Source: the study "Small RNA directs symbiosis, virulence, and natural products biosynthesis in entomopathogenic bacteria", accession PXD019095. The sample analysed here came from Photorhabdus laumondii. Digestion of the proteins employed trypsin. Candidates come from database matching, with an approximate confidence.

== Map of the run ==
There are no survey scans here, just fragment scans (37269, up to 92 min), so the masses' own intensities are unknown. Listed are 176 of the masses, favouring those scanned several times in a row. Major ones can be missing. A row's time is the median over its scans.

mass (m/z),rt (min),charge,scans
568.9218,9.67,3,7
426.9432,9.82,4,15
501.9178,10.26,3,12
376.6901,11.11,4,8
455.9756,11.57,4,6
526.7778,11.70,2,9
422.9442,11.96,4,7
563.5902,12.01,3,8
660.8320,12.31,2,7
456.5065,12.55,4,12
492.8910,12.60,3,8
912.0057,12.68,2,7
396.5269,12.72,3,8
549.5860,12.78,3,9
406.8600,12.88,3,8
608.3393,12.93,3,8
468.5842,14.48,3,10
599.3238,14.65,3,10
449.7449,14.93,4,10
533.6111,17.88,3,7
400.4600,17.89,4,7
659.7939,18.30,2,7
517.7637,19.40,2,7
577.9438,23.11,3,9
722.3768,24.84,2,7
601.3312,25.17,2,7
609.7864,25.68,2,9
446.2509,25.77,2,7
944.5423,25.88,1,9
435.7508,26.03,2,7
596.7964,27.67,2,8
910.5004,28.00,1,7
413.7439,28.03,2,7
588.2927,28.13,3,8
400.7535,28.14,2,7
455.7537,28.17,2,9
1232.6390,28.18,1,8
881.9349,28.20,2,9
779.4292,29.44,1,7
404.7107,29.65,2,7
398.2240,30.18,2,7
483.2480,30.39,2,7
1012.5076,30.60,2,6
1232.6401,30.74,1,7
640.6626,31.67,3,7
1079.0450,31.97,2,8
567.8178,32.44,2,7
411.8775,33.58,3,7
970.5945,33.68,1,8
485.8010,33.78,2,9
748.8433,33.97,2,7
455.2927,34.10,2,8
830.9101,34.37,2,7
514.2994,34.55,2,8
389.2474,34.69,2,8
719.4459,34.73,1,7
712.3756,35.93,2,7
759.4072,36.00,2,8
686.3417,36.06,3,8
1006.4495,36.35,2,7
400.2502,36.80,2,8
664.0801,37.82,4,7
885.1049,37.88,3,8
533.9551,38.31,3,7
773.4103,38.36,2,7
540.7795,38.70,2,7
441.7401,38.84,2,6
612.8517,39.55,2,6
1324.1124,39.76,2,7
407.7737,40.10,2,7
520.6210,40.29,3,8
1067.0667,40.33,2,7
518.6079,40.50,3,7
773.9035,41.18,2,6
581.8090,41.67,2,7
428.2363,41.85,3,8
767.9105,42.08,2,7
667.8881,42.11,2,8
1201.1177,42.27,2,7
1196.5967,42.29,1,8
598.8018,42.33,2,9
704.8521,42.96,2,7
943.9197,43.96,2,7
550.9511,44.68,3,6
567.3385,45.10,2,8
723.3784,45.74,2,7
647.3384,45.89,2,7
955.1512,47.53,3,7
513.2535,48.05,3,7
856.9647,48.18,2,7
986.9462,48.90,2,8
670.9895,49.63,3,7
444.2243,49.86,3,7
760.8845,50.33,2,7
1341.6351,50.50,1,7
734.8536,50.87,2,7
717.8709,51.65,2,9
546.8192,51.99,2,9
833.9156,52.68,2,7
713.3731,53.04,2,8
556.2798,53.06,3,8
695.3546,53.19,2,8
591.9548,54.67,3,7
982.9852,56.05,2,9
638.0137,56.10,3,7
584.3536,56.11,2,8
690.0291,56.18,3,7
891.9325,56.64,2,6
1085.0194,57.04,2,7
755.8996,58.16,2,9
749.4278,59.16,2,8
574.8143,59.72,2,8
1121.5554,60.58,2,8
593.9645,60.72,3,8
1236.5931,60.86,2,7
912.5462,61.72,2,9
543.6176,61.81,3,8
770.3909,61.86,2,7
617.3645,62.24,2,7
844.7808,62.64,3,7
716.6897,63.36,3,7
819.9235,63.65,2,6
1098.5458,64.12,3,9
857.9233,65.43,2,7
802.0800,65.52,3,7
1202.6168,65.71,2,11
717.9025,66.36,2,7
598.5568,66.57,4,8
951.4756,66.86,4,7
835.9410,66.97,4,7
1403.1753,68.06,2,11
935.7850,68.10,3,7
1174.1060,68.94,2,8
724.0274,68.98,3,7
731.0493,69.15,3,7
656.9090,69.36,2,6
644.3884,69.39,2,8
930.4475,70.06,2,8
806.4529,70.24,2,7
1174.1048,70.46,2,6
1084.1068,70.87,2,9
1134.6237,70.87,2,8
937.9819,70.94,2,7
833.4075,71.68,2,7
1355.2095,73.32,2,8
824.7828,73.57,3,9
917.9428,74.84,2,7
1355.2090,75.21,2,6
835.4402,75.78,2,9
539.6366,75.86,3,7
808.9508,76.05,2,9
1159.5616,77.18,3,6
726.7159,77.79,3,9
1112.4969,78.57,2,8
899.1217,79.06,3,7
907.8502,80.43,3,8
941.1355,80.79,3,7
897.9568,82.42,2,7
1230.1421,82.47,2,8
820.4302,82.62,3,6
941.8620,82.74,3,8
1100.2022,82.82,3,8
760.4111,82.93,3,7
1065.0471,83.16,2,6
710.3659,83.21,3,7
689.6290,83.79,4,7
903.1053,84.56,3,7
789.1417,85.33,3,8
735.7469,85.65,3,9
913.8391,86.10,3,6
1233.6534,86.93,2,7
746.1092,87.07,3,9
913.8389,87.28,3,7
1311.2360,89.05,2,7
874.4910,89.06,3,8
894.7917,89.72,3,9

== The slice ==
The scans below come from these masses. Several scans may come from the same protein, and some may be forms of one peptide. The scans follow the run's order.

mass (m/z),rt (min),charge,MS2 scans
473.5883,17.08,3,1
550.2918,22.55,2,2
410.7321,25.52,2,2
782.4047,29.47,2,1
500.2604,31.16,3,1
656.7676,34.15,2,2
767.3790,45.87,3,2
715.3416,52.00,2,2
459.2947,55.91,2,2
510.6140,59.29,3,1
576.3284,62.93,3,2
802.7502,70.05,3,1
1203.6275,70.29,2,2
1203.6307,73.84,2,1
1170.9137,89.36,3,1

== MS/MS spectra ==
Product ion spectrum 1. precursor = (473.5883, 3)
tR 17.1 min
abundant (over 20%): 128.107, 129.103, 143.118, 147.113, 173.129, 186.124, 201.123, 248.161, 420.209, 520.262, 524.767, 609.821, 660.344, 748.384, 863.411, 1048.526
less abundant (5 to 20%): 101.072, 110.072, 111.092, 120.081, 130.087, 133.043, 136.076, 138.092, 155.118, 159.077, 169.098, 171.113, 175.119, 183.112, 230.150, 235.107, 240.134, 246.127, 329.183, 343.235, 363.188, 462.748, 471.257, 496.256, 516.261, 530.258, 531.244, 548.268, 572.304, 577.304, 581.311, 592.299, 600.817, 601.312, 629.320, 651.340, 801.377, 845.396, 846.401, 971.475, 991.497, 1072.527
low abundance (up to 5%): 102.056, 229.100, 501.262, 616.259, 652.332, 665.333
Rank 1: VTGIGKN(deam)SLQGDTK (confidence 99%)
Protein: 3-phosphoshikimate 1-carboxyvinyltransferase (aroA, Q7N6D5)
Annotated peaks: 147.113 [y1+], 248.161 [y2+], 363.188 [y3+], 420.209 [y4+], 548.268 [y5+], 748.384 [y7+], 863.411 [y8+], 991.497 [y9+], 496.256 [y9++], 1048.526 [y10+], 524.767 [y10++], 581.311 [y11++], 609.821 [y12++], 660.344 [y13++], 201.123 [b2+], 129.103 [y1-H2O+], 130.087 [y1-NH3+], 530.258 [y5-H2O+], 531.244 [y5-NH3+], 845.396 [y8-H2O+], 572.304 [y11-H2O++], 600.817 [y12-H2O++], 601.312 [y12-NH3++], 651.340 [y13-H2O++], 183.112 [b2-H2O+], 240.134 [b3-H2O+], 173.129 [a2+], 230.150 [a3+], 143.118 [GI-CO internal], 159.077 [TG internal], 171.113 [GI internal], 186.124 [GK internal], 329.183 [SLQ internal], 101.072 [immonium Q]

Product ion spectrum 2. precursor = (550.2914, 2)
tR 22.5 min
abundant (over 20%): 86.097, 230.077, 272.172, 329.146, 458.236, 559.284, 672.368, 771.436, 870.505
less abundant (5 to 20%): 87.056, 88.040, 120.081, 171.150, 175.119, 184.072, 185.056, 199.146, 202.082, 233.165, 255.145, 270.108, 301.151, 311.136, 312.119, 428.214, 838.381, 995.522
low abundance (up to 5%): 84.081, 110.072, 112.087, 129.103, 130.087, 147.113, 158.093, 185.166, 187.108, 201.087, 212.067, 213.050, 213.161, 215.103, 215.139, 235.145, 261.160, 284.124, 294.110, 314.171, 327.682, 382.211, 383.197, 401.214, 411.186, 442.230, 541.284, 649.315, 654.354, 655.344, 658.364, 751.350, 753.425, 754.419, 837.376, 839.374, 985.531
Rank 1: NDVVLTGEPR (confidence 99%)
Protein: 3-phosphoshikimate 1-carboxyvinyltransferase (aroA, Q7N6D5)
Annotated peaks: 175.119 [y1+], 272.172 [y2+], 401.214 [y3+], 458.236 [y4+], 559.284 [y5+], 672.368 [y6+], 771.436 [y7+], 870.505 [y8+], 985.531 [y9+], 230.077 [b2+], 329.146 [b3+], 428.214 [b4+], 158.093 [y1-NH3+], 255.145 [y2-NH3+], 654.354 [y6-H2O+], 655.344 [y6-NH3+], 327.682 [y6-H2O++], 753.425 [y7-H2O+], 212.067 [b2-H2O+], 213.050 [b2-NH3+], 311.136 [b3-H2O+], 312.119 [b3-NH3+], 411.186 [b4-NH3+], 87.056 [a1+], 202.082 [a2+], 301.151 [a3+], 171.150 [VV-CO internal], 185.166 [VL-CO internal], 187.108 [DV-CO internal], 199.146 [VV internal], 213.161 [VL internal], 215.103 [DV internal], 215.139 [LT internal], 284.124 [GEP internal], 314.171 [DVV internal], 86.097 [immonium L/I], 88.040 [immonium D], 112.087 [immonium R-NH3], 754.419 [y7-H2O+ M+1]

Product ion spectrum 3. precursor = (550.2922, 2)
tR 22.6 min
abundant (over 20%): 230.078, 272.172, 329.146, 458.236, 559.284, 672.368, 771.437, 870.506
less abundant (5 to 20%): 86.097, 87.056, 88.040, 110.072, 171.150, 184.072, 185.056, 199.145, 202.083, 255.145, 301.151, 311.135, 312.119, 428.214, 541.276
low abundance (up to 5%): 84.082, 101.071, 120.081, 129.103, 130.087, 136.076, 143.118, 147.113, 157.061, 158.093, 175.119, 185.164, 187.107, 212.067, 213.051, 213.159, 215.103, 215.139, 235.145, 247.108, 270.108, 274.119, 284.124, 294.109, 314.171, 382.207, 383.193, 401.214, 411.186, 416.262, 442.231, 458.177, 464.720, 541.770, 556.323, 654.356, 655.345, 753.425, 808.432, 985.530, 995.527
Same precursor as scan 2 and at about the same time. Shared peaks include that scan's y2+, y3+, y4+, y5+, y6+, y7+, y8+ and y9+.
Rank 1: NDVVLTGEPR (confidence 99%)
Protein: 3-phosphoshikimate 1-carboxyvinyltransferase (aroA, Q7N6D5)
Annotated peaks: 175.119 [y1+], 272.172 [y2+], 401.214 [y3+], 458.236 [y4+], 559.284 [y5+], 672.368 [y6+], 771.437 [y7+], 870.506 [y8+], 985.530 [y9+], 230.078 [b2+], 329.146 [b3+], 428.214 [b4+], 158.093 [y1-NH3+], 255.145 [y2-NH3+], 654.356 [y6-H2O+], 655.345 [y6-NH3+], 753.425 [y7-H2O+], 212.067 [b2-H2O+], 213.051 [b2-NH3+], 311.135 [b3-H2O+], 312.119 [b3-NH3+], 411.186 [b4-NH3+], 87.056 [a1+], 202.083 [a2+], 301.151 [a3+], 171.150 [VV-CO internal], 185.164 [VL-CO internal], 187.107 [DV-CO internal], 199.145 [VV internal], 213.159 [VL internal], 215.103 [DV internal], 215.139 [LT internal], 284.124 [GEP internal], 314.171 [DVV internal], 86.097 [immonium L/I], 88.040 [immonium D]

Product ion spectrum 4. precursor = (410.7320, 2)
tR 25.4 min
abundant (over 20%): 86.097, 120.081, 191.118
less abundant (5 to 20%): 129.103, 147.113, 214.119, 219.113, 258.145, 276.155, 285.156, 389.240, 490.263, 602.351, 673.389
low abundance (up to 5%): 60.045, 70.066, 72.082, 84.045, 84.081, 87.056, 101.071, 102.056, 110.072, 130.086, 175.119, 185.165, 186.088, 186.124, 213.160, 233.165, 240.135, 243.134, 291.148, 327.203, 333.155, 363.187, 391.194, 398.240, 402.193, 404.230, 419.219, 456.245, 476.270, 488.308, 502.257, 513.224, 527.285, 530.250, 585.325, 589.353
Rank 1: FANVLEK (confidence 99%)
Protein: 3-phosphoshikimate 1-carboxyvinyltransferase (aroA, Q7N6D5)
Annotated peaks: 147.113 [y1+], 276.155 [y2+], 389.240 [y3+], 488.308 [y4+], 602.351 [y5+], 673.389 [y6+], 219.113 [b2+], 333.155 [b3+], 129.103 [y1-H2O+], 130.086 [y1-NH3+], 258.145 [y2-H2O+], 585.325 [y5-NH3+], 191.118 [a2+], 185.165 [VL-CO internal], 186.088 [AN internal], 186.124 [NV-CO internal], 213.160 [VL internal], 214.119 [NV internal], 243.134 [LE internal], 285.156 [ANV internal], 327.203 [NVL internal], 398.240 [ANVL internal], 456.245 [NVLE internal], 72.082 [immonium V], 84.045 [immonium E-H2O], 84.081 [immonium K-NH3], 86.097 [immonium L/I], 87.056 [immonium N], 102.056 [immonium E], 120.081 [immonium F]

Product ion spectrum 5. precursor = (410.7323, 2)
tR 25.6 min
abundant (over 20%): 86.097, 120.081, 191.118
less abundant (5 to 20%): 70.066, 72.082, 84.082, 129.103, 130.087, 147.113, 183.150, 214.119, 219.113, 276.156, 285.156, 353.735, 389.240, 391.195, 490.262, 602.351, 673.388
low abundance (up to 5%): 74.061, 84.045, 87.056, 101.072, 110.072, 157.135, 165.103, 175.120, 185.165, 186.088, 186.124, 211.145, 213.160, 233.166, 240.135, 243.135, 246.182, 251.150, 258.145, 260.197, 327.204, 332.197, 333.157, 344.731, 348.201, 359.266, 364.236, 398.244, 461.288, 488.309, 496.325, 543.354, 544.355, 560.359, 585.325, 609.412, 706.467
The same precursor as scan 4 and at about the same time. The peaks in common include scan 4's b2+, b3+, y1+, y2+, y3+, y4+, y5+ and y6+.
Rank 1: FANVLEK (confidence 99%)
Protein: 3-phosphoshikimate 1-carboxyvinyltransferase (aroA, Q7N6D5)
Annotated peaks: 147.113 [y1+], 276.156 [y2+], 389.240 [y3+], 488.309 [y4+], 602.351 [y5+], 673.388 [y6+], 219.113 [b2+], 333.157 [b3+], 129.103 [y1-H2O+], 130.087 [y1-NH3+], 258.145 [y2-H2O+], 585.325 [y5-NH3+], 191.118 [a2+], 185.165 [VL-CO internal], 186.088 [AN internal], 186.124 [NV-CO internal], 213.160 [VL internal], 214.119 [NV internal], 243.135 [LE internal], 285.156 [ANV internal], 327.204 [NVL internal], 398.244 [ANVL internal], 72.082 [immonium V], 84.045 [immonium E-H2O], 84.082 [immonium K-NH3], 86.097 [immonium L/I], 87.056 [immonium N], 120.081 [immonium F]

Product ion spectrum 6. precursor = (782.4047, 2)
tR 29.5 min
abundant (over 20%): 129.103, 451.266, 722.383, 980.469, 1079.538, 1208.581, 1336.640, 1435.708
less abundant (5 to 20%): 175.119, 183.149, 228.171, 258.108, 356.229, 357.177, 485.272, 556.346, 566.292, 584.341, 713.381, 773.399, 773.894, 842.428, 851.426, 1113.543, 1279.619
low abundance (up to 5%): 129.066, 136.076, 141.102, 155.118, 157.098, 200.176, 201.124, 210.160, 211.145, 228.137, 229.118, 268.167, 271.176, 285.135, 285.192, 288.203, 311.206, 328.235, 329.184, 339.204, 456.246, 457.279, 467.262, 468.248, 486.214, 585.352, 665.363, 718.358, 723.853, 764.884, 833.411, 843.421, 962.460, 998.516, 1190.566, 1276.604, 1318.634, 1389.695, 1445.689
Rank 1: KVGAEVEEGVDYIR (confidence 99%)
Protein: 3-phosphoshikimate 1-carboxyvinyltransferase (aroA, Q7N6D5)
Annotated peaks: 175.119 [y1+], 288.203 [y2+], 451.266 [y3+], 566.292 [y4+], 665.363 [y5+], 722.383 [y6+], 851.426 [y7+], 980.469 [y8+], 1079.538 [y9+], 1208.581 [y10+], 1279.619 [y11+], 1336.640 [y12+], 1435.708 [y13+], 718.358 [y13++], 228.171 [b2+], 285.192 [b3+], 356.229 [b4+], 485.272 [b5+], 584.341 [b6+], 713.381 [b7+], 842.428 [b8+], 998.516 [b10+], 1113.543 [b11+], 1276.604 [b12+], 1389.695 [b13+], 271.176 [y2-NH3+], 833.411 [y7-H2O+], 962.460 [y8-H2O+], 1190.566 [y10-H2O+], 1318.634 [y12-H2O+], 210.160 [b2-H2O+], 211.145 [b2-NH3+], 268.167 [b3-NH3+], 339.204 [b4-NH3+], 467.262 [b5-H2O+], 468.248 [b5-NH3+], 200.176 [a2+], 328.235 [a4+], 457.279 [a5+], 556.346 [a6+], 773.399 [p-H2O++], 773.894 [p-NH3++], 129.066 [GA internal], 129.103 [VG-CO internal], 157.098 [VG internal], 201.124 [EV-CO internal], 228.137 [VGA internal], 229.118 [EV internal], 258.108 [GAE internal], 357.177 [VGAE internal], 136.076 [immonium Y], 585.352 [b6+ M+1], 843.421 [b8+ M+1]

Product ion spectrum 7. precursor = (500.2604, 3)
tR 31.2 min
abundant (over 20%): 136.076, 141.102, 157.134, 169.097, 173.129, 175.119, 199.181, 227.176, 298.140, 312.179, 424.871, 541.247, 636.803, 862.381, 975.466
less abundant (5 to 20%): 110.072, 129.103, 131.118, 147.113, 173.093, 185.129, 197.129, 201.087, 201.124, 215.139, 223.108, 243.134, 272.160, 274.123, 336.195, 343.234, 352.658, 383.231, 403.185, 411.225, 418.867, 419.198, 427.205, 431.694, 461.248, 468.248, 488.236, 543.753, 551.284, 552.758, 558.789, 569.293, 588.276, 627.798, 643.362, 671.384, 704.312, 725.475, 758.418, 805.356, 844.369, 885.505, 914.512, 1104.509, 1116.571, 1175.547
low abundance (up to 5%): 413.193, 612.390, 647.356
Rank 1: LLPAEIGTYNDHR (confidence 99%)
Protein: 3-phosphoshikimate 1-carboxyvinyltransferase (aroA, Q7N6D5)
Annotated peaks: 175.119 [y1+], 312.179 [y2+], 427.205 [y3+], 541.247 [y4+], 704.312 [y5+], 352.658 [y5++], 805.356 [y6+], 403.185 [y6++], 862.381 [y7+], 431.694 [y7++], 975.466 [y8+], 488.236 [y8++], 1104.509 [y9+], 552.758 [y9++], 1175.547 [y10+], 588.276 [y10++], 636.803 [y11++], 424.871 [y11+++], 227.176 [b2+], 844.369 [y7-H2O+], 543.753 [y9-H2O++], 627.798 [y11-H2O++], 199.181 [a2+], 141.102 [PA-CO internal], 169.097 [PA internal], 173.093 [AE-CO internal], 201.087 [AE internal], 215.139 [EI-CO internal], 243.134 [EI internal], 272.160 [IGT internal], 298.140 [PAE internal], 411.225 [LPAE internal], 468.248 [PAEIG internal], 569.293 [PAEIGT internal], 110.072 [immonium H], 136.076 [immonium Y]

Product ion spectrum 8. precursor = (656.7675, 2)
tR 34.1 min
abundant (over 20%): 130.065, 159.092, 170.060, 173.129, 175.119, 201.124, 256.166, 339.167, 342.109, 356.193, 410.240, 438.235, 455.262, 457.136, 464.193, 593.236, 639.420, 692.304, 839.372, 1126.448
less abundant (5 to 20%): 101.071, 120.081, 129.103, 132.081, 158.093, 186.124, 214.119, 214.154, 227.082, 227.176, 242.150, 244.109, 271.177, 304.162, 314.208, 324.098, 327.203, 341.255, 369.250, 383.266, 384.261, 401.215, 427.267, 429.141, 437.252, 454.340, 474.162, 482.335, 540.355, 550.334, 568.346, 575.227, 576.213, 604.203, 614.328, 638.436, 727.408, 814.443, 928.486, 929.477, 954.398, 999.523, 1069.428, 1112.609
Rank 1: WGDDFVEC(cam)ER (confidence 99%)
Protein: 3-phosphoshikimate 1-carboxyvinyltransferase (aroA, Q7N6D5)
Annotated peaks: 175.119 [y1+], 304.162 [y2+], 464.193 [y3+], 593.236 [y4+], 692.304 [y5+], 839.372 [y6+], 954.398 [y7+], 1069.428 [y8+], 1126.448 [y9+], 244.109 [b2+], 474.162 [b4+], 158.093 [y1-NH3+], 575.227 [y4-H2O+], 576.213 [y4-NH3+], 120.081 [immonium F], 159.092 [immonium W]

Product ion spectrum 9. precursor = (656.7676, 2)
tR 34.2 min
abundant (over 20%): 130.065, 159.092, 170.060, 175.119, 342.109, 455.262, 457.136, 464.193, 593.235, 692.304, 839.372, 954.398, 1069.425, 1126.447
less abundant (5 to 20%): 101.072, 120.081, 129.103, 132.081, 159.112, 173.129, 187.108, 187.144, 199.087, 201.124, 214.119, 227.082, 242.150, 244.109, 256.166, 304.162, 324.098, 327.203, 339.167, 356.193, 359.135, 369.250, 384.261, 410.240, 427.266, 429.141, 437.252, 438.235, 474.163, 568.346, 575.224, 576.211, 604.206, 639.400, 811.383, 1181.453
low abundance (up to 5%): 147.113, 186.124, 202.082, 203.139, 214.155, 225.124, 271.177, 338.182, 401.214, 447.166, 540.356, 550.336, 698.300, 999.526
The same precursor as scan 8 and at about the same time. Recurring here: that scan's y2+, y3+, y4+, y5+, y6+, y7+, y8+ and y9+.
Rank 1: WGDDFVEC(cam)ER (confidence 99%)
Protein: 3-phosphoshikimate 1-carboxyvinyltransferase (aroA, Q7N6D5)
Annotated peaks: 175.119 [y1+], 304.162 [y2+], 464.193 [y3+], 593.235 [y4+], 692.304 [y5+], 839.372 [y6+], 954.398 [y7+], 1069.425 [y8+], 1126.447 [y9+], 244.109 [b2+], 359.135 [b3+], 474.163 [b4+], 447.166 [y3-NH3+], 575.224 [y4-H2O+], 576.211 [y4-NH3+], 120.081 [immonium F], 159.092 [immonium W]

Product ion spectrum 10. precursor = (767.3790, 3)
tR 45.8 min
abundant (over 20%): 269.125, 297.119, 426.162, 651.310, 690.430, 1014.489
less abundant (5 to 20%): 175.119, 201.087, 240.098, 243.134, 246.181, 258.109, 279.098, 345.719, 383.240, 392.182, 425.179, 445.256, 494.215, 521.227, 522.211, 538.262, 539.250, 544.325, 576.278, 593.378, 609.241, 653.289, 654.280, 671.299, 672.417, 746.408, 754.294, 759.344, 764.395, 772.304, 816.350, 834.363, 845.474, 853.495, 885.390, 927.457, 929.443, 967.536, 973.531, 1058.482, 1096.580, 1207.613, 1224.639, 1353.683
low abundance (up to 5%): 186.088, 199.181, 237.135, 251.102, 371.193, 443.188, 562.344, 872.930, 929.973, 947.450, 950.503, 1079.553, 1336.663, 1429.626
Rank 1: QGGAEIDYLEQENYPPLHVK (confidence 99%)
Protein: 3-phosphoshikimate 1-carboxyvinyltransferase (aroA, Q7N6D5)
Annotated peaks: 246.181 [y2+], 383.240 [y3+], 593.378 [y5+], 690.430 [y6+], 345.719 [y6++], 853.495 [y7+], 967.536 [y8+], 1096.580 [y9+], 1224.639 [y10+], 1353.683 [y11+], 872.930 [y14++], 186.088 [b2+], 443.188 [b5+], 671.299 [b7+], 834.363 [b8+], 947.450 [b9+], 950.503 [y8-NH3+], 1079.553 [y9-NH3+], 1207.613 [y10-NH3+], 1336.663 [y11-NH3+], 297.119 [b4-NH3+], 425.179 [b5-H2O+], 426.162 [b5-NH3+], 538.262 [b6-H2O+], 539.250 [b6-NH3+], 653.289 [b7-H2O+], 654.280 [b7-NH3+], 816.350 [b8-H2O+], 1058.482 [b10-H2O+], 1429.626 [b13-H2O+], 201.087 [AE internal], 237.135 [HV internal], 240.098 [EQ-H2O internal], 243.134 [EI internal], 251.102 [DY-CO internal], 258.109 [EQ internal], 279.098 [DY internal], 371.193 [LEQ internal], 392.182 [IDY internal], 445.256 [PPLH internal], 521.227 [EIDY internal], 544.325 [PPLHV internal]

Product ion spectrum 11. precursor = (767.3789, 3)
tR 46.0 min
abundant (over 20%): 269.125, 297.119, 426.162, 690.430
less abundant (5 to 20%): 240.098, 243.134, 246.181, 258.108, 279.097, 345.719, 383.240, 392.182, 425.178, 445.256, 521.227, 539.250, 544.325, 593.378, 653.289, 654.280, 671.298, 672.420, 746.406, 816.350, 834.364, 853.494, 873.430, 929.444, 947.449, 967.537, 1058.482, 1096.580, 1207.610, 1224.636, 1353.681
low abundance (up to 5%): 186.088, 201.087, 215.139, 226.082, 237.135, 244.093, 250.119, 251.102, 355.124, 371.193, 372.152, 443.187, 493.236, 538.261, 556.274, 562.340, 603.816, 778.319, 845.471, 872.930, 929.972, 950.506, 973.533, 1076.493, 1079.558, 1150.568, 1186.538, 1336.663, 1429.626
The same precursor as scan 10 and at about the same time. Recurring here: scan 10's y6+, y6++, y7+, y8+, y9+, y10+, y11+ and y14++.
Rank 1: QGGAEIDYLEQENYPPLHVK (confidence 99%)
Protein: 3-phosphoshikimate 1-carboxyvinyltransferase (aroA, Q7N6D5)
Annotated peaks: 246.181 [y2+], 383.240 [y3+], 593.378 [y5+], 690.430 [y6+], 345.719 [y6++], 853.494 [y7+], 967.537 [y8+], 1096.580 [y9+], 1224.636 [y10+], 1353.681 [y11+], 872.930 [y14++], 186.088 [b2+], 443.187 [b5+], 556.274 [b6+], 671.298 [b7+], 834.364 [b8+], 947.449 [b9+], 1076.493 [b10+], 950.506 [y8-NH3+], 1079.558 [y9-NH3+], 1207.610 [y10-NH3+], 603.816 [y10-H2O++], 1336.663 [y11-NH3+], 226.082 [b3-NH3+], 297.119 [b4-NH3+], 425.178 [b5-H2O+], 426.162 [b5-NH3+], 538.261 [b6-H2O+], 539.250 [b6-NH3+], 653.289 [b7-H2O+], 654.280 [b7-NH3+], 816.350 [b8-H2O+], 1058.482 [b10-H2O+], 1186.538 [b11-H2O+], 1429.626 [b13-H2O+], 1150.568 [p++], 201.087 [AE internal], 215.139 [EI-CO internal], 237.135 [HV internal], 240.098 [EQ-H2O internal], 243.134 [EI internal], 244.093 [EN internal], 251.102 [DY-CO internal], 258.108 [EQ internal], 279.097 [DY internal], 371.193 [LEQ internal], 372.152 [QEN internal], 392.182 [IDY internal], 445.256 [PPLH internal], 521.227 [EIDY internal], 544.325 [PPLHV internal], 873.430 [y14++ M+1]

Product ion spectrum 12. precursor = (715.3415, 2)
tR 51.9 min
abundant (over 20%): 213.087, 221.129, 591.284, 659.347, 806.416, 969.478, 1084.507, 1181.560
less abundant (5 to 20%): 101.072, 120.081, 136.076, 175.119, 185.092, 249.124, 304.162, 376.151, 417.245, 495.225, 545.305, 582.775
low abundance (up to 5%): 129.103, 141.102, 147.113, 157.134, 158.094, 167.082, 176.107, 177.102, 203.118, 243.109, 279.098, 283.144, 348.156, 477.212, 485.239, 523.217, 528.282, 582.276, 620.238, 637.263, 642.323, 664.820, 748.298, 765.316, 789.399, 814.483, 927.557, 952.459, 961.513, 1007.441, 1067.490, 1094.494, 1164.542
Rank 1: TFPDYFNQLER (confidence 99%)
Protein: 3-phosphoshikimate 1-carboxyvinyltransferase (aroA, Q7N6D5)
Annotated peaks: 175.119 [y1+], 304.162 [y2+], 417.245 [y3+], 545.305 [y4+], 659.347 [y5+], 806.416 [y6+], 969.478 [y7+], 485.239 [y7++], 1084.507 [y8+], 1181.560 [y9+], 591.284 [y9++], 664.820 [y10++], 249.124 [b2+], 158.094 [y1-NH3+], 528.282 [y4-NH3+], 642.323 [y5-NH3+], 952.459 [y7-NH3+], 1164.542 [y9-NH3+], 582.276 [y9-H2O++], 582.775 [y9-NH3++], 221.129 [a2+], 185.092 [PD-CO internal], 213.087 [PD internal], 243.109 [NQ internal], 279.098 [DY internal], 376.151 [PDY internal], 523.217 [FPDY internal], 637.263 [PDYFN internal], 765.316 [PDYFNQ internal], 101.072 [immonium Q], 120.081 [immonium F], 136.076 [immonium Y]

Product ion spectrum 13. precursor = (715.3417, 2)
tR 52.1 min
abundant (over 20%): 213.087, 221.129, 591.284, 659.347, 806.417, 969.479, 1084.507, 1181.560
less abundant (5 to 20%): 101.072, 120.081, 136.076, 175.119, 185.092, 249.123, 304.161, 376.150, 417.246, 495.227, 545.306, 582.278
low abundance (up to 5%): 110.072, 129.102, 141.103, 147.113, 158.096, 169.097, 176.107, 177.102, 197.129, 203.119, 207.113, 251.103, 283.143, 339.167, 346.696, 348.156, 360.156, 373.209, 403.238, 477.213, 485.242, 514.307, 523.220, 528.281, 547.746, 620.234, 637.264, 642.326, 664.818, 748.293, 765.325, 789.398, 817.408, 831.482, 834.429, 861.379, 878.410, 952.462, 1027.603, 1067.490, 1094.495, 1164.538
The same precursor as scan 12 and at about the same time. Recurring here: that scan's y5+, y6+, y7+, y7++, y8+, y9+, y9++ and y10++.
Rank 1: TFPDYFNQLER (confidence 99%)
Protein: 3-phosphoshikimate 1-carboxyvinyltransferase (aroA, Q7N6D5)
Annotated peaks: 175.119 [y1+], 304.161 [y2+], 417.246 [y3+], 545.306 [y4+], 659.347 [y5+], 806.417 [y6+], 969.479 [y7+], 485.242 [y7++], 1084.507 [y8+], 1181.560 [y9+], 591.284 [y9++], 664.818 [y10++], 249.123 [b2+], 528.281 [y4-NH3+], 642.326 [y5-NH3+], 952.462 [y7-NH3+], 1067.490 [y8-NH3+], 1164.538 [y9-NH3+], 582.278 [y9-H2O++], 221.129 [a2+], 185.092 [PD-CO internal], 213.087 [PD internal], 360.156 [FPD internal], 376.150 [PDY internal], 523.220 [FPDY internal], 637.264 [PDYFN internal], 765.325 [PDYFNQ internal], 101.072 [immonium Q], 120.081 [immonium F], 136.076 [immonium Y]

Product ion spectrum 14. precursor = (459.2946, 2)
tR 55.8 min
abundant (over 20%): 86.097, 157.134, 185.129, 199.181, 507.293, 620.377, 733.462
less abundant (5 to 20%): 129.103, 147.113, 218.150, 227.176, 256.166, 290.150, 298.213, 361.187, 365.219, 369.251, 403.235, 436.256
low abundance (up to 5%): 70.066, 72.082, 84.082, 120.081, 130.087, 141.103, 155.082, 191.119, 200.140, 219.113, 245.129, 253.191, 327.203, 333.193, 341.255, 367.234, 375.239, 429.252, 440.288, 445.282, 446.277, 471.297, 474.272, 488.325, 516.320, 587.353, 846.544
Rank 1: ALLLAAFAK (confidence 99%)
Protein: 3-phosphoshikimate 1-carboxyvinyltransferase (aroA, Q7N6D5)
Annotated peaks: 147.113 [y1+], 218.150 [y2+], 365.219 [y3+], 436.256 [y4+], 507.293 [y5+], 620.377 [y6+], 733.462 [y7+], 367.234 [y7++], 846.544 [y8+], 185.129 [b2+], 298.213 [b3+], 129.103 [y1-H2O+], 130.087 [y1-NH3+], 200.140 [y2-H2O+], 157.134 [a2+], 191.119 [AF-CO internal], 199.181 [LL-CO internal], 219.113 [AF internal], 227.176 [LL internal], 256.166 [LAA internal], 290.150 [AAF internal], 361.187 [AAFA internal], 369.251 [LLAA internal], 403.235 [LAAF internal], 84.082 [immonium K-NH3], 86.097 [immonium L/I], 120.081 [immonium F]

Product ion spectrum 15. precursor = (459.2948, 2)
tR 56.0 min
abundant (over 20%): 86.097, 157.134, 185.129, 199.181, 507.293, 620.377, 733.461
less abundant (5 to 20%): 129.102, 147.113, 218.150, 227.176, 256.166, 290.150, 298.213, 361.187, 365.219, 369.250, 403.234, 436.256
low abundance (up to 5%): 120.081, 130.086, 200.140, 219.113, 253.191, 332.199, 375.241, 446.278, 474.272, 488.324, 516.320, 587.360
The same precursor as scan 14 and at about the same time. Recurring here: that scan's b3+, y1+, y2+, y3+, y4+, y5+, y6+ and y7+.
Rank 1: ALLLAAFAK (confidence 99%)
Protein: 3-phosphoshikimate 1-carboxyvinyltransferase (aroA, Q7N6D5)
Annotated peaks: 147.113 [y1+], 218.150 [y2+], 365.219 [y3+], 436.256 [y4+], 507.293 [y5+], 620.377 [y6+], 733.461 [y7+], 185.129 [b2+], 298.213 [b3+], 129.102 [y1-H2O+], 130.086 [y1-NH3+], 200.140 [y2-H2O+], 157.134 [a2+], 199.181 [LL-CO internal], 219.113 [AF internal], 227.176 [LL internal], 256.166 [LAA internal], 290.150 [AAF internal], 361.187 [AAFA internal], 369.250 [LLAA internal], 403.234 [LAAF internal], 86.097 [immonium L/I], 120.081 [immonium F]

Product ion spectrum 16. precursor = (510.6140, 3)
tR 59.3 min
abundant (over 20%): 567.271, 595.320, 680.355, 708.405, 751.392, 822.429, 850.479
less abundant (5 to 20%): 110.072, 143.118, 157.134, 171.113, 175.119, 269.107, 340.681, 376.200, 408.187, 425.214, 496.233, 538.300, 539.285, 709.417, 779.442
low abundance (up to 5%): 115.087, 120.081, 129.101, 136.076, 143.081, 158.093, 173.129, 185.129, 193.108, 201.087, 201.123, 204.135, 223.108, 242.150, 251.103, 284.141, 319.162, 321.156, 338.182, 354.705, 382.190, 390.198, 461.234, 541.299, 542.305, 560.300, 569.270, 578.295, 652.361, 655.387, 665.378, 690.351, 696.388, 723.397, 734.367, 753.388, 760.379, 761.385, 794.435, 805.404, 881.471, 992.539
Rank 1: HMLNALAALGISYR (confidence 99%)
Protein: 3-phosphoshikimate 1-carboxyvinyltransferase (aroA, Q7N6D5)
Annotated peaks: 175.119 [y1+], 338.182 [y2+], 425.214 [y3+], 538.300 [y4+], 595.320 [y5+], 708.405 [y6+], 354.705 [y6++], 779.442 [y7+], 850.479 [y8+], 269.107 [b2+], 382.190 [b3+], 496.233 [b4+], 567.271 [b5+], 284.141 [b5++], 680.355 [b6+], 340.681 [b6++], 751.392 [b7+], 376.200 [b7++], 822.429 [b8+], 992.539 [b10+], 158.093 [y1-NH3+], 321.156 [y2-NH3+], 408.187 [y3-NH3+], 578.295 [y5-NH3+], 734.367 [b7-NH3+], 805.404 [b8-NH3+], 652.361 [a6+], 723.397 [a7+], 794.435 [a8+], 115.087 [AA-CO internal], 143.081 [AA internal], 157.134 [AL-CO internal], 173.129 [IS-CO internal], 185.129 [AL internal], 201.123 [IS internal], 223.108 [SY-CO internal], 251.103 [SY internal], 110.072 [immonium H], 136.076 [immonium Y], 709.417 [y6+ M+1]
Another precursor seems to contribute: VAAEGIILAEVAADGK, charge 3, m/z 509.62; its peaks: 171.113 [b2+], 204.135 [y2+], 242.150 [b3+], 319.162 [y3+], 390.198 [y4+], 461.234 [y5+], 541.299 [b6+], 560.300 [y6+], 760.379 [y8+]

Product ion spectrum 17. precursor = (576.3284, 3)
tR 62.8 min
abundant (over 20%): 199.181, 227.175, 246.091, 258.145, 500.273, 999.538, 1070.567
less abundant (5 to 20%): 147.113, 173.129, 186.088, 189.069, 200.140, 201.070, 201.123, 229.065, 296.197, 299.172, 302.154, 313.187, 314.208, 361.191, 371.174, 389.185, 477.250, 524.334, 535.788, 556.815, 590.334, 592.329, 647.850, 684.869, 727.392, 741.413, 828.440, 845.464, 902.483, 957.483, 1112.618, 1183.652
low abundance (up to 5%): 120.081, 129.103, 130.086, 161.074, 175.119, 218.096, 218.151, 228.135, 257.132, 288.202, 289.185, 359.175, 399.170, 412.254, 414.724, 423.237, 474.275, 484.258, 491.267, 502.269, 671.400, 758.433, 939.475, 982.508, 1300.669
Rank 1: LLSLGMLPGSSFHVIR (confidence 99%)
Protein: Ferrous iron transporter A (feoA, A0A6L9JT15)
Annotated peaks: 175.119 [y1+], 288.202 [y2+], 524.334 [y4+], 671.400 [y5+], 758.433 [y6+], 845.464 [y7+], 423.237 [y7++], 902.483 [y8+], 999.538 [y9+], 500.273 [y9++], 1112.618 [y10+], 556.815 [y10++], 227.175 [b2+], 314.208 [b3+], 741.413 [y6-NH3+], 828.440 [y7-NH3+], 414.724 [y7-NH3++], 982.508 [y9-NH3+], 491.267 [y9-H2O++], 296.197 [b3-H2O+], 199.181 [a2+], 161.074 [GM-CO internal], 173.129 [LS-CO internal], 189.069 [GM internal], 201.123 [LS internal], 258.145 [SLG internal], 302.154 [LGM internal], 389.185 [SLGM internal], 120.081 [immonium F]
Another precursor seems to contribute: MNIGQILETHLGMAAK, charge 3, m/z 576.30; its peaks: 147.113 [y1+], 218.151 [y2+], 246.091 [b2+], 289.185 [y3+], 359.175 [b3+], 477.250 [y5+], 590.334 [y6+], 727.392 [y7+], 957.483 [y9+], 1070.567 [y10+], 1183.652 [y11+]

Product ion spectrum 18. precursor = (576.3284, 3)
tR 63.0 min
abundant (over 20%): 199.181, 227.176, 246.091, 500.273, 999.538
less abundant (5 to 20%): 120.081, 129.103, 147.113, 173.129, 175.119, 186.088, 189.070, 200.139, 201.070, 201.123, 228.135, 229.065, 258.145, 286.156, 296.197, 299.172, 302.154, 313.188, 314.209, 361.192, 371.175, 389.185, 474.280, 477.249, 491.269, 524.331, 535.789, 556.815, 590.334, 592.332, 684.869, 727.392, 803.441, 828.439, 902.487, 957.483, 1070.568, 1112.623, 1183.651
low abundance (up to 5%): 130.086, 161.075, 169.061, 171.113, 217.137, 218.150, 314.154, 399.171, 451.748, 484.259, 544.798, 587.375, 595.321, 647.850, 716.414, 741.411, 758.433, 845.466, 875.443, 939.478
The same precursor as scan 17 and at about the same time. Shared peaks include that scan's y4+, y6+, y7+, y8+, y9+, y9++, y10+ and y10++.
Rank 1: LLSLGMLPGSSFHVIR (confidence 99%)
Protein: Ferrous iron transporter A (feoA, A0A6L9JT15)
Annotated peaks: 175.119 [y1+], 524.331 [y4+], 758.433 [y6+], 845.466 [y7+], 902.487 [y8+], 451.748 [y8++], 999.538 [y9+], 500.273 [y9++], 1112.623 [y10+], 556.815 [y10++], 227.176 [b2+], 314.209 [b3+], 741.411 [y6-NH3+], 828.439 [y7-NH3+], 491.269 [y9-H2O++], 296.197 [b3-H2O+], 199.181 [a2+], 161.075 [GM-CO internal], 171.113 [LG internal], 173.129 [LS-CO internal], 189.070 [GM internal], 201.123 [LS internal], 258.145 [SLG internal], 302.154 [LGM internal], 389.185 [SLGM internal], 120.081 [immonium F]
Another precursor seems to contribute: MNIGQILETHLGMAAK, charge 3, m/z 576.30; its peaks: 147.113 [y1+], 218.150 [y2+], 246.091 [b2+], 477.249 [y5+], 590.334 [y6+], 727.392 [y7+], 957.483 [y9+], 1070.568 [y10+], 1183.651 [y11+]

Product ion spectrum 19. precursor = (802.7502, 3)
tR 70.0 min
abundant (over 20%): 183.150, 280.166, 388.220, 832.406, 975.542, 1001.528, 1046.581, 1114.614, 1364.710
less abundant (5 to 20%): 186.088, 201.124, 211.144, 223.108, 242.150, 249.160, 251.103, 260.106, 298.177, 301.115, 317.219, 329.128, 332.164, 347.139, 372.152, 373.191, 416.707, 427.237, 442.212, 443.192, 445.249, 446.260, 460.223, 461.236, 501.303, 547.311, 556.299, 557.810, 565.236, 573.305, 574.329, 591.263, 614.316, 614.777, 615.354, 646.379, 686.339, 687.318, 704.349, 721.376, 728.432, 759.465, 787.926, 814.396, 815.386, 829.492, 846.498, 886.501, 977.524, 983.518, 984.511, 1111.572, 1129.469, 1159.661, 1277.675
Rank 1: MQSLMLQPISYIN(deam)GTINLPGSK (confidence 99%)
Protein: 3-phosphoshikimate 1-carboxyvinyltransferase (aroA, Q7N6D5)
Annotated peaks: 388.220 [y4+], 501.303 [y5+], 728.432 [y7+], 886.501 [y9+], 1001.528 [y10+], 1114.614 [y11+], 557.810 [y11++], 1277.675 [y12+], 1364.710 [y13+], 787.926 [y15++], 260.106 [b2+], 347.139 [b3+], 460.223 [b4+], 591.263 [b5+], 704.349 [b6+], 832.406 [b7+], 242.150 [y5-H2O++], 983.518 [y10-H2O+], 329.128 [b3-H2O+], 442.212 [b4-H2O+], 443.192 [b4-NH3+], 686.339 [b6-H2O+], 687.318 [b6-NH3+], 814.396 [b7-H2O+], 815.386 [b7-NH3+], 1111.572 [b10-H2O+], 183.150 [PI-CO internal], 201.124 [SL internal], 211.144 [PI internal], 223.108 [SY-CO internal], 251.103 [SY internal], 280.166 [PIS-H2O internal], 298.177 [PIS internal], 332.164 [SLM internal], 373.191 [MLQ internal], 445.249 [SLML internal], 461.236 [PISY internal], 574.329 [PISYI internal], 984.511 [y10-H2O+ M+1]

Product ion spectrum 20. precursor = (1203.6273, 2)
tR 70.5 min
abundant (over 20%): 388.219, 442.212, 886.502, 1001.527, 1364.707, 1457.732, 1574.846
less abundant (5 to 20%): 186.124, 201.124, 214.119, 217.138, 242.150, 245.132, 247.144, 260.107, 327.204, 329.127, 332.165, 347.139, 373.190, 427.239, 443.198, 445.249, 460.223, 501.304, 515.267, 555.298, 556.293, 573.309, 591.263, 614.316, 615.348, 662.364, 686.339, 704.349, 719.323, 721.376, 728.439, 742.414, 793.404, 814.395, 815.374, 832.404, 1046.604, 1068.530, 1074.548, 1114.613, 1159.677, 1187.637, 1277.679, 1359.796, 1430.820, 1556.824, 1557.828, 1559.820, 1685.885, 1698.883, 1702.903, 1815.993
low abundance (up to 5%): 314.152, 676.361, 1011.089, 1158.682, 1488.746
Same neutral mass as scan 19, in a different charge state and at about the same time. Shared peaks include scan 19's y4+, y5+, y7+, y9+, y10+, y11+, y12+ and y13+.
Rank 1: MQSLMLQPISYIN(deam)GTINLPGSK (confidence 99%)
Protein: 3-phosphoshikimate 1-carboxyvinyltransferase (aroA, Q7N6D5)
Annotated peaks: 388.219 [y4+], 501.304 [y5+], 615.348 [y6+], 728.439 [y7+], 886.502 [y9+], 1001.527 [y10+], 1114.613 [y11+], 1277.679 [y12+], 1364.707 [y13+], 1574.846 [y15+], 1702.903 [y16+], 1815.993 [y17+], 260.107 [b2+], 347.139 [b3+], 460.223 [b4+], 591.263 [b5+], 704.349 [b6+], 832.404 [b7+], 1556.824 [y15-H2O+], 1557.828 [y15-NH3+], 1685.885 [y16-NH3+], 329.127 [b3-H2O+], 442.212 [b4-H2O+], 443.198 [b4-NH3+], 686.339 [b6-H2O+], 814.395 [b7-H2O+], 815.374 [b7-NH3+], 676.361 [a6+], 201.124 [SL internal], 217.138 [LM-CO internal], 242.150 [LQ internal], 245.132 [LM internal], 314.152 [SLM-H2O internal], 332.165 [SLM internal], 373.190 [MLQ internal], 445.249 [SLML internal]

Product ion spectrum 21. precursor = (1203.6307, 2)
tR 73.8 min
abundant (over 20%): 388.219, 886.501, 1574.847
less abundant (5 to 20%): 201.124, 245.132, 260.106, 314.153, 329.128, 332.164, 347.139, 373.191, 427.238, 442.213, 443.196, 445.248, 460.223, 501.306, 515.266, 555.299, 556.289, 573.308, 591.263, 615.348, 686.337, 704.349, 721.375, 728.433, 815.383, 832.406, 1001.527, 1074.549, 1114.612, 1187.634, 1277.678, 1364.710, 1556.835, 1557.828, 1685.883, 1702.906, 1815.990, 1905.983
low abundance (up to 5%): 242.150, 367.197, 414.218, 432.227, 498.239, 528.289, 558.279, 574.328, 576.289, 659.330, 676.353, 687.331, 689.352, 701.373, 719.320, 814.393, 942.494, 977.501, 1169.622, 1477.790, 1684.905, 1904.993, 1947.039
The same precursor as scan 20, but 3 min later. Recurring here: scan 20's y9+, y10+, y11+, y12+, y13+, y15+, y16+ and y17+.
Rank 1: MQSLMLQPISYIN(deam)GTINLPGSK (confidence 99%)
Protein: 3-phosphoshikimate 1-carboxyvinyltransferase (aroA, Q7N6D5)
Annotated peaks: 388.219 [y4+], 501.306 [y5+], 615.348 [y6+], 728.433 [y7+], 886.501 [y9+], 1001.527 [y10+], 1114.612 [y11+], 1277.678 [y12+], 1364.710 [y13+], 1477.790 [y14+], 1574.847 [y15+], 1702.906 [y16+], 1815.990 [y17+], 1947.039 [y18+], 260.106 [b2+], 347.139 [b3+], 460.223 [b4+], 591.263 [b5+], 704.349 [b6+], 832.406 [b7+], 1556.835 [y15-H2O+], 1557.828 [y15-NH3+], 1684.905 [y16-H2O+], 1685.883 [y16-NH3+], 329.128 [b3-H2O+], 442.213 [b4-H2O+], 443.196 [b4-NH3+], 686.337 [b6-H2O+], 814.393 [b7-H2O+], 815.383 [b7-NH3+], 432.227 [a4+], 676.353 [a6+], 201.124 [SL internal], 242.150 [LQ internal], 245.132 [LM internal], 314.153 [SLM-H2O internal], 332.164 [SLM internal], 373.191 [MLQ internal], 445.248 [SLML internal], 574.328 [PISYI internal], 689.352 [PISYIN(deam) internal], 687.331 [b6-H2O+ M+1]

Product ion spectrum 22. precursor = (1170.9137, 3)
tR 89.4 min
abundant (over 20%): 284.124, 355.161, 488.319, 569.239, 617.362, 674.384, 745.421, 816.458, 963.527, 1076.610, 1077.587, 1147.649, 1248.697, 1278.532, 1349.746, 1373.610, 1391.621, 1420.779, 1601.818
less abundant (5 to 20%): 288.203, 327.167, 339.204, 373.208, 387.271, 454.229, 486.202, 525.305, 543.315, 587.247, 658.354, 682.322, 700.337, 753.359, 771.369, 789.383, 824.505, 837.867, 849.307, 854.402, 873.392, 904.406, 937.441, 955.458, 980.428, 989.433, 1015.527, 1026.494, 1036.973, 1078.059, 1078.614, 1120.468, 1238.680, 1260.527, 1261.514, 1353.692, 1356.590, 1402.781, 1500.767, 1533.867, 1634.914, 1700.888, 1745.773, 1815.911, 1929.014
Rank 1: GTLTGIDMDMNEIPDAAMTIATTALFAAGETVIR (confidence 99%)
Protein: 3-phosphoshikimate 1-carboxyvinyltransferase (aroA, Q7N6D5)
Annotated peaks: 288.203 [y2+], 387.271 [y3+], 488.319 [y4+], 617.362 [y5+], 674.384 [y6+], 745.421 [y7+], 816.458 [y8+], 963.527 [y9+], 1076.610 [y10+], 1147.649 [y11+], 1248.697 [y12+], 1349.746 [y13+], 1420.779 [y14+], 1533.867 [y15+], 1634.914 [y16+], 373.208 [b4+], 543.315 [b6+], 789.383 [b8+], 904.406 [b9+], 1278.532 [b12+], 1391.621 [b13+], 1745.773 [b17+], 1402.781 [y14-H2O+], 525.305 [b6-H2O+], 771.369 [b8-H2O+], 1260.527 [b12-H2O+], 1261.514 [b12-NH3+], 1373.610 [b13-H2O+], 284.124 [PDA internal], 355.161 [PDAA internal], 454.229 [NEIP internal], 486.202 [PDAAM internal], 587.247 [PDAAMT internal]

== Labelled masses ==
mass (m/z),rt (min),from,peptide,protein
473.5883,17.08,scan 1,VTGIGKN(deam)SLQGDTK,aroA
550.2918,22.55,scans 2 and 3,NDVVLTGEPR,aroA
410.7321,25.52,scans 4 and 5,FANVLEK,aroA
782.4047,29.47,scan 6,KVGAEVEEGVDYIR,aroA
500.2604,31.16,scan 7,LLPAEIGTYNDHR,aroA
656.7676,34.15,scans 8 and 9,WGDDFVEC(cam)ER,aroA
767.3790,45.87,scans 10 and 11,QGGAEIDYLEQENYPPLHVK,aroA
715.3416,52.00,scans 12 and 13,TFPDYFNQLER,aroA
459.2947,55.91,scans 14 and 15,ALLLAAFAK,aroA
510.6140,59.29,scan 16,HMLNALAALGISYR,aroA
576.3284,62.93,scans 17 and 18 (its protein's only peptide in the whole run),LLSLGMLPGSSFHVIR,feoA (rests on one peptide)
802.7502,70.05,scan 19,MQSLMLQPISYIN(deam)GTINLPGSK,aroA
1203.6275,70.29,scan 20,MQSLMLQPISYIN(deam)GTINLPGSK,aroA
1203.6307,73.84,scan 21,MQSLMLQPISYIN(deam)GTINLPGSK,aroA
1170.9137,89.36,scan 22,GTLTGIDMDMNEIPDAAMTIATTALFAAGETVIR,aroA

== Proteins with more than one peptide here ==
- Scans 1, 2, 3, 4, 5, 6, 7, 8, 9, 10, 11, 12, 13, 14, 15, 16, 19, 20, 21 and 22: 12 peptides of 3-phosphoshikimate 1-carboxyvinyltransferase (aroA, Q7N6D5). These scans cover residues 1-22, 28-36, 52-65, 111-120, 135-154, 262-282, 289-332, 354-367, 374-386 and 412-422 of its 428 residues.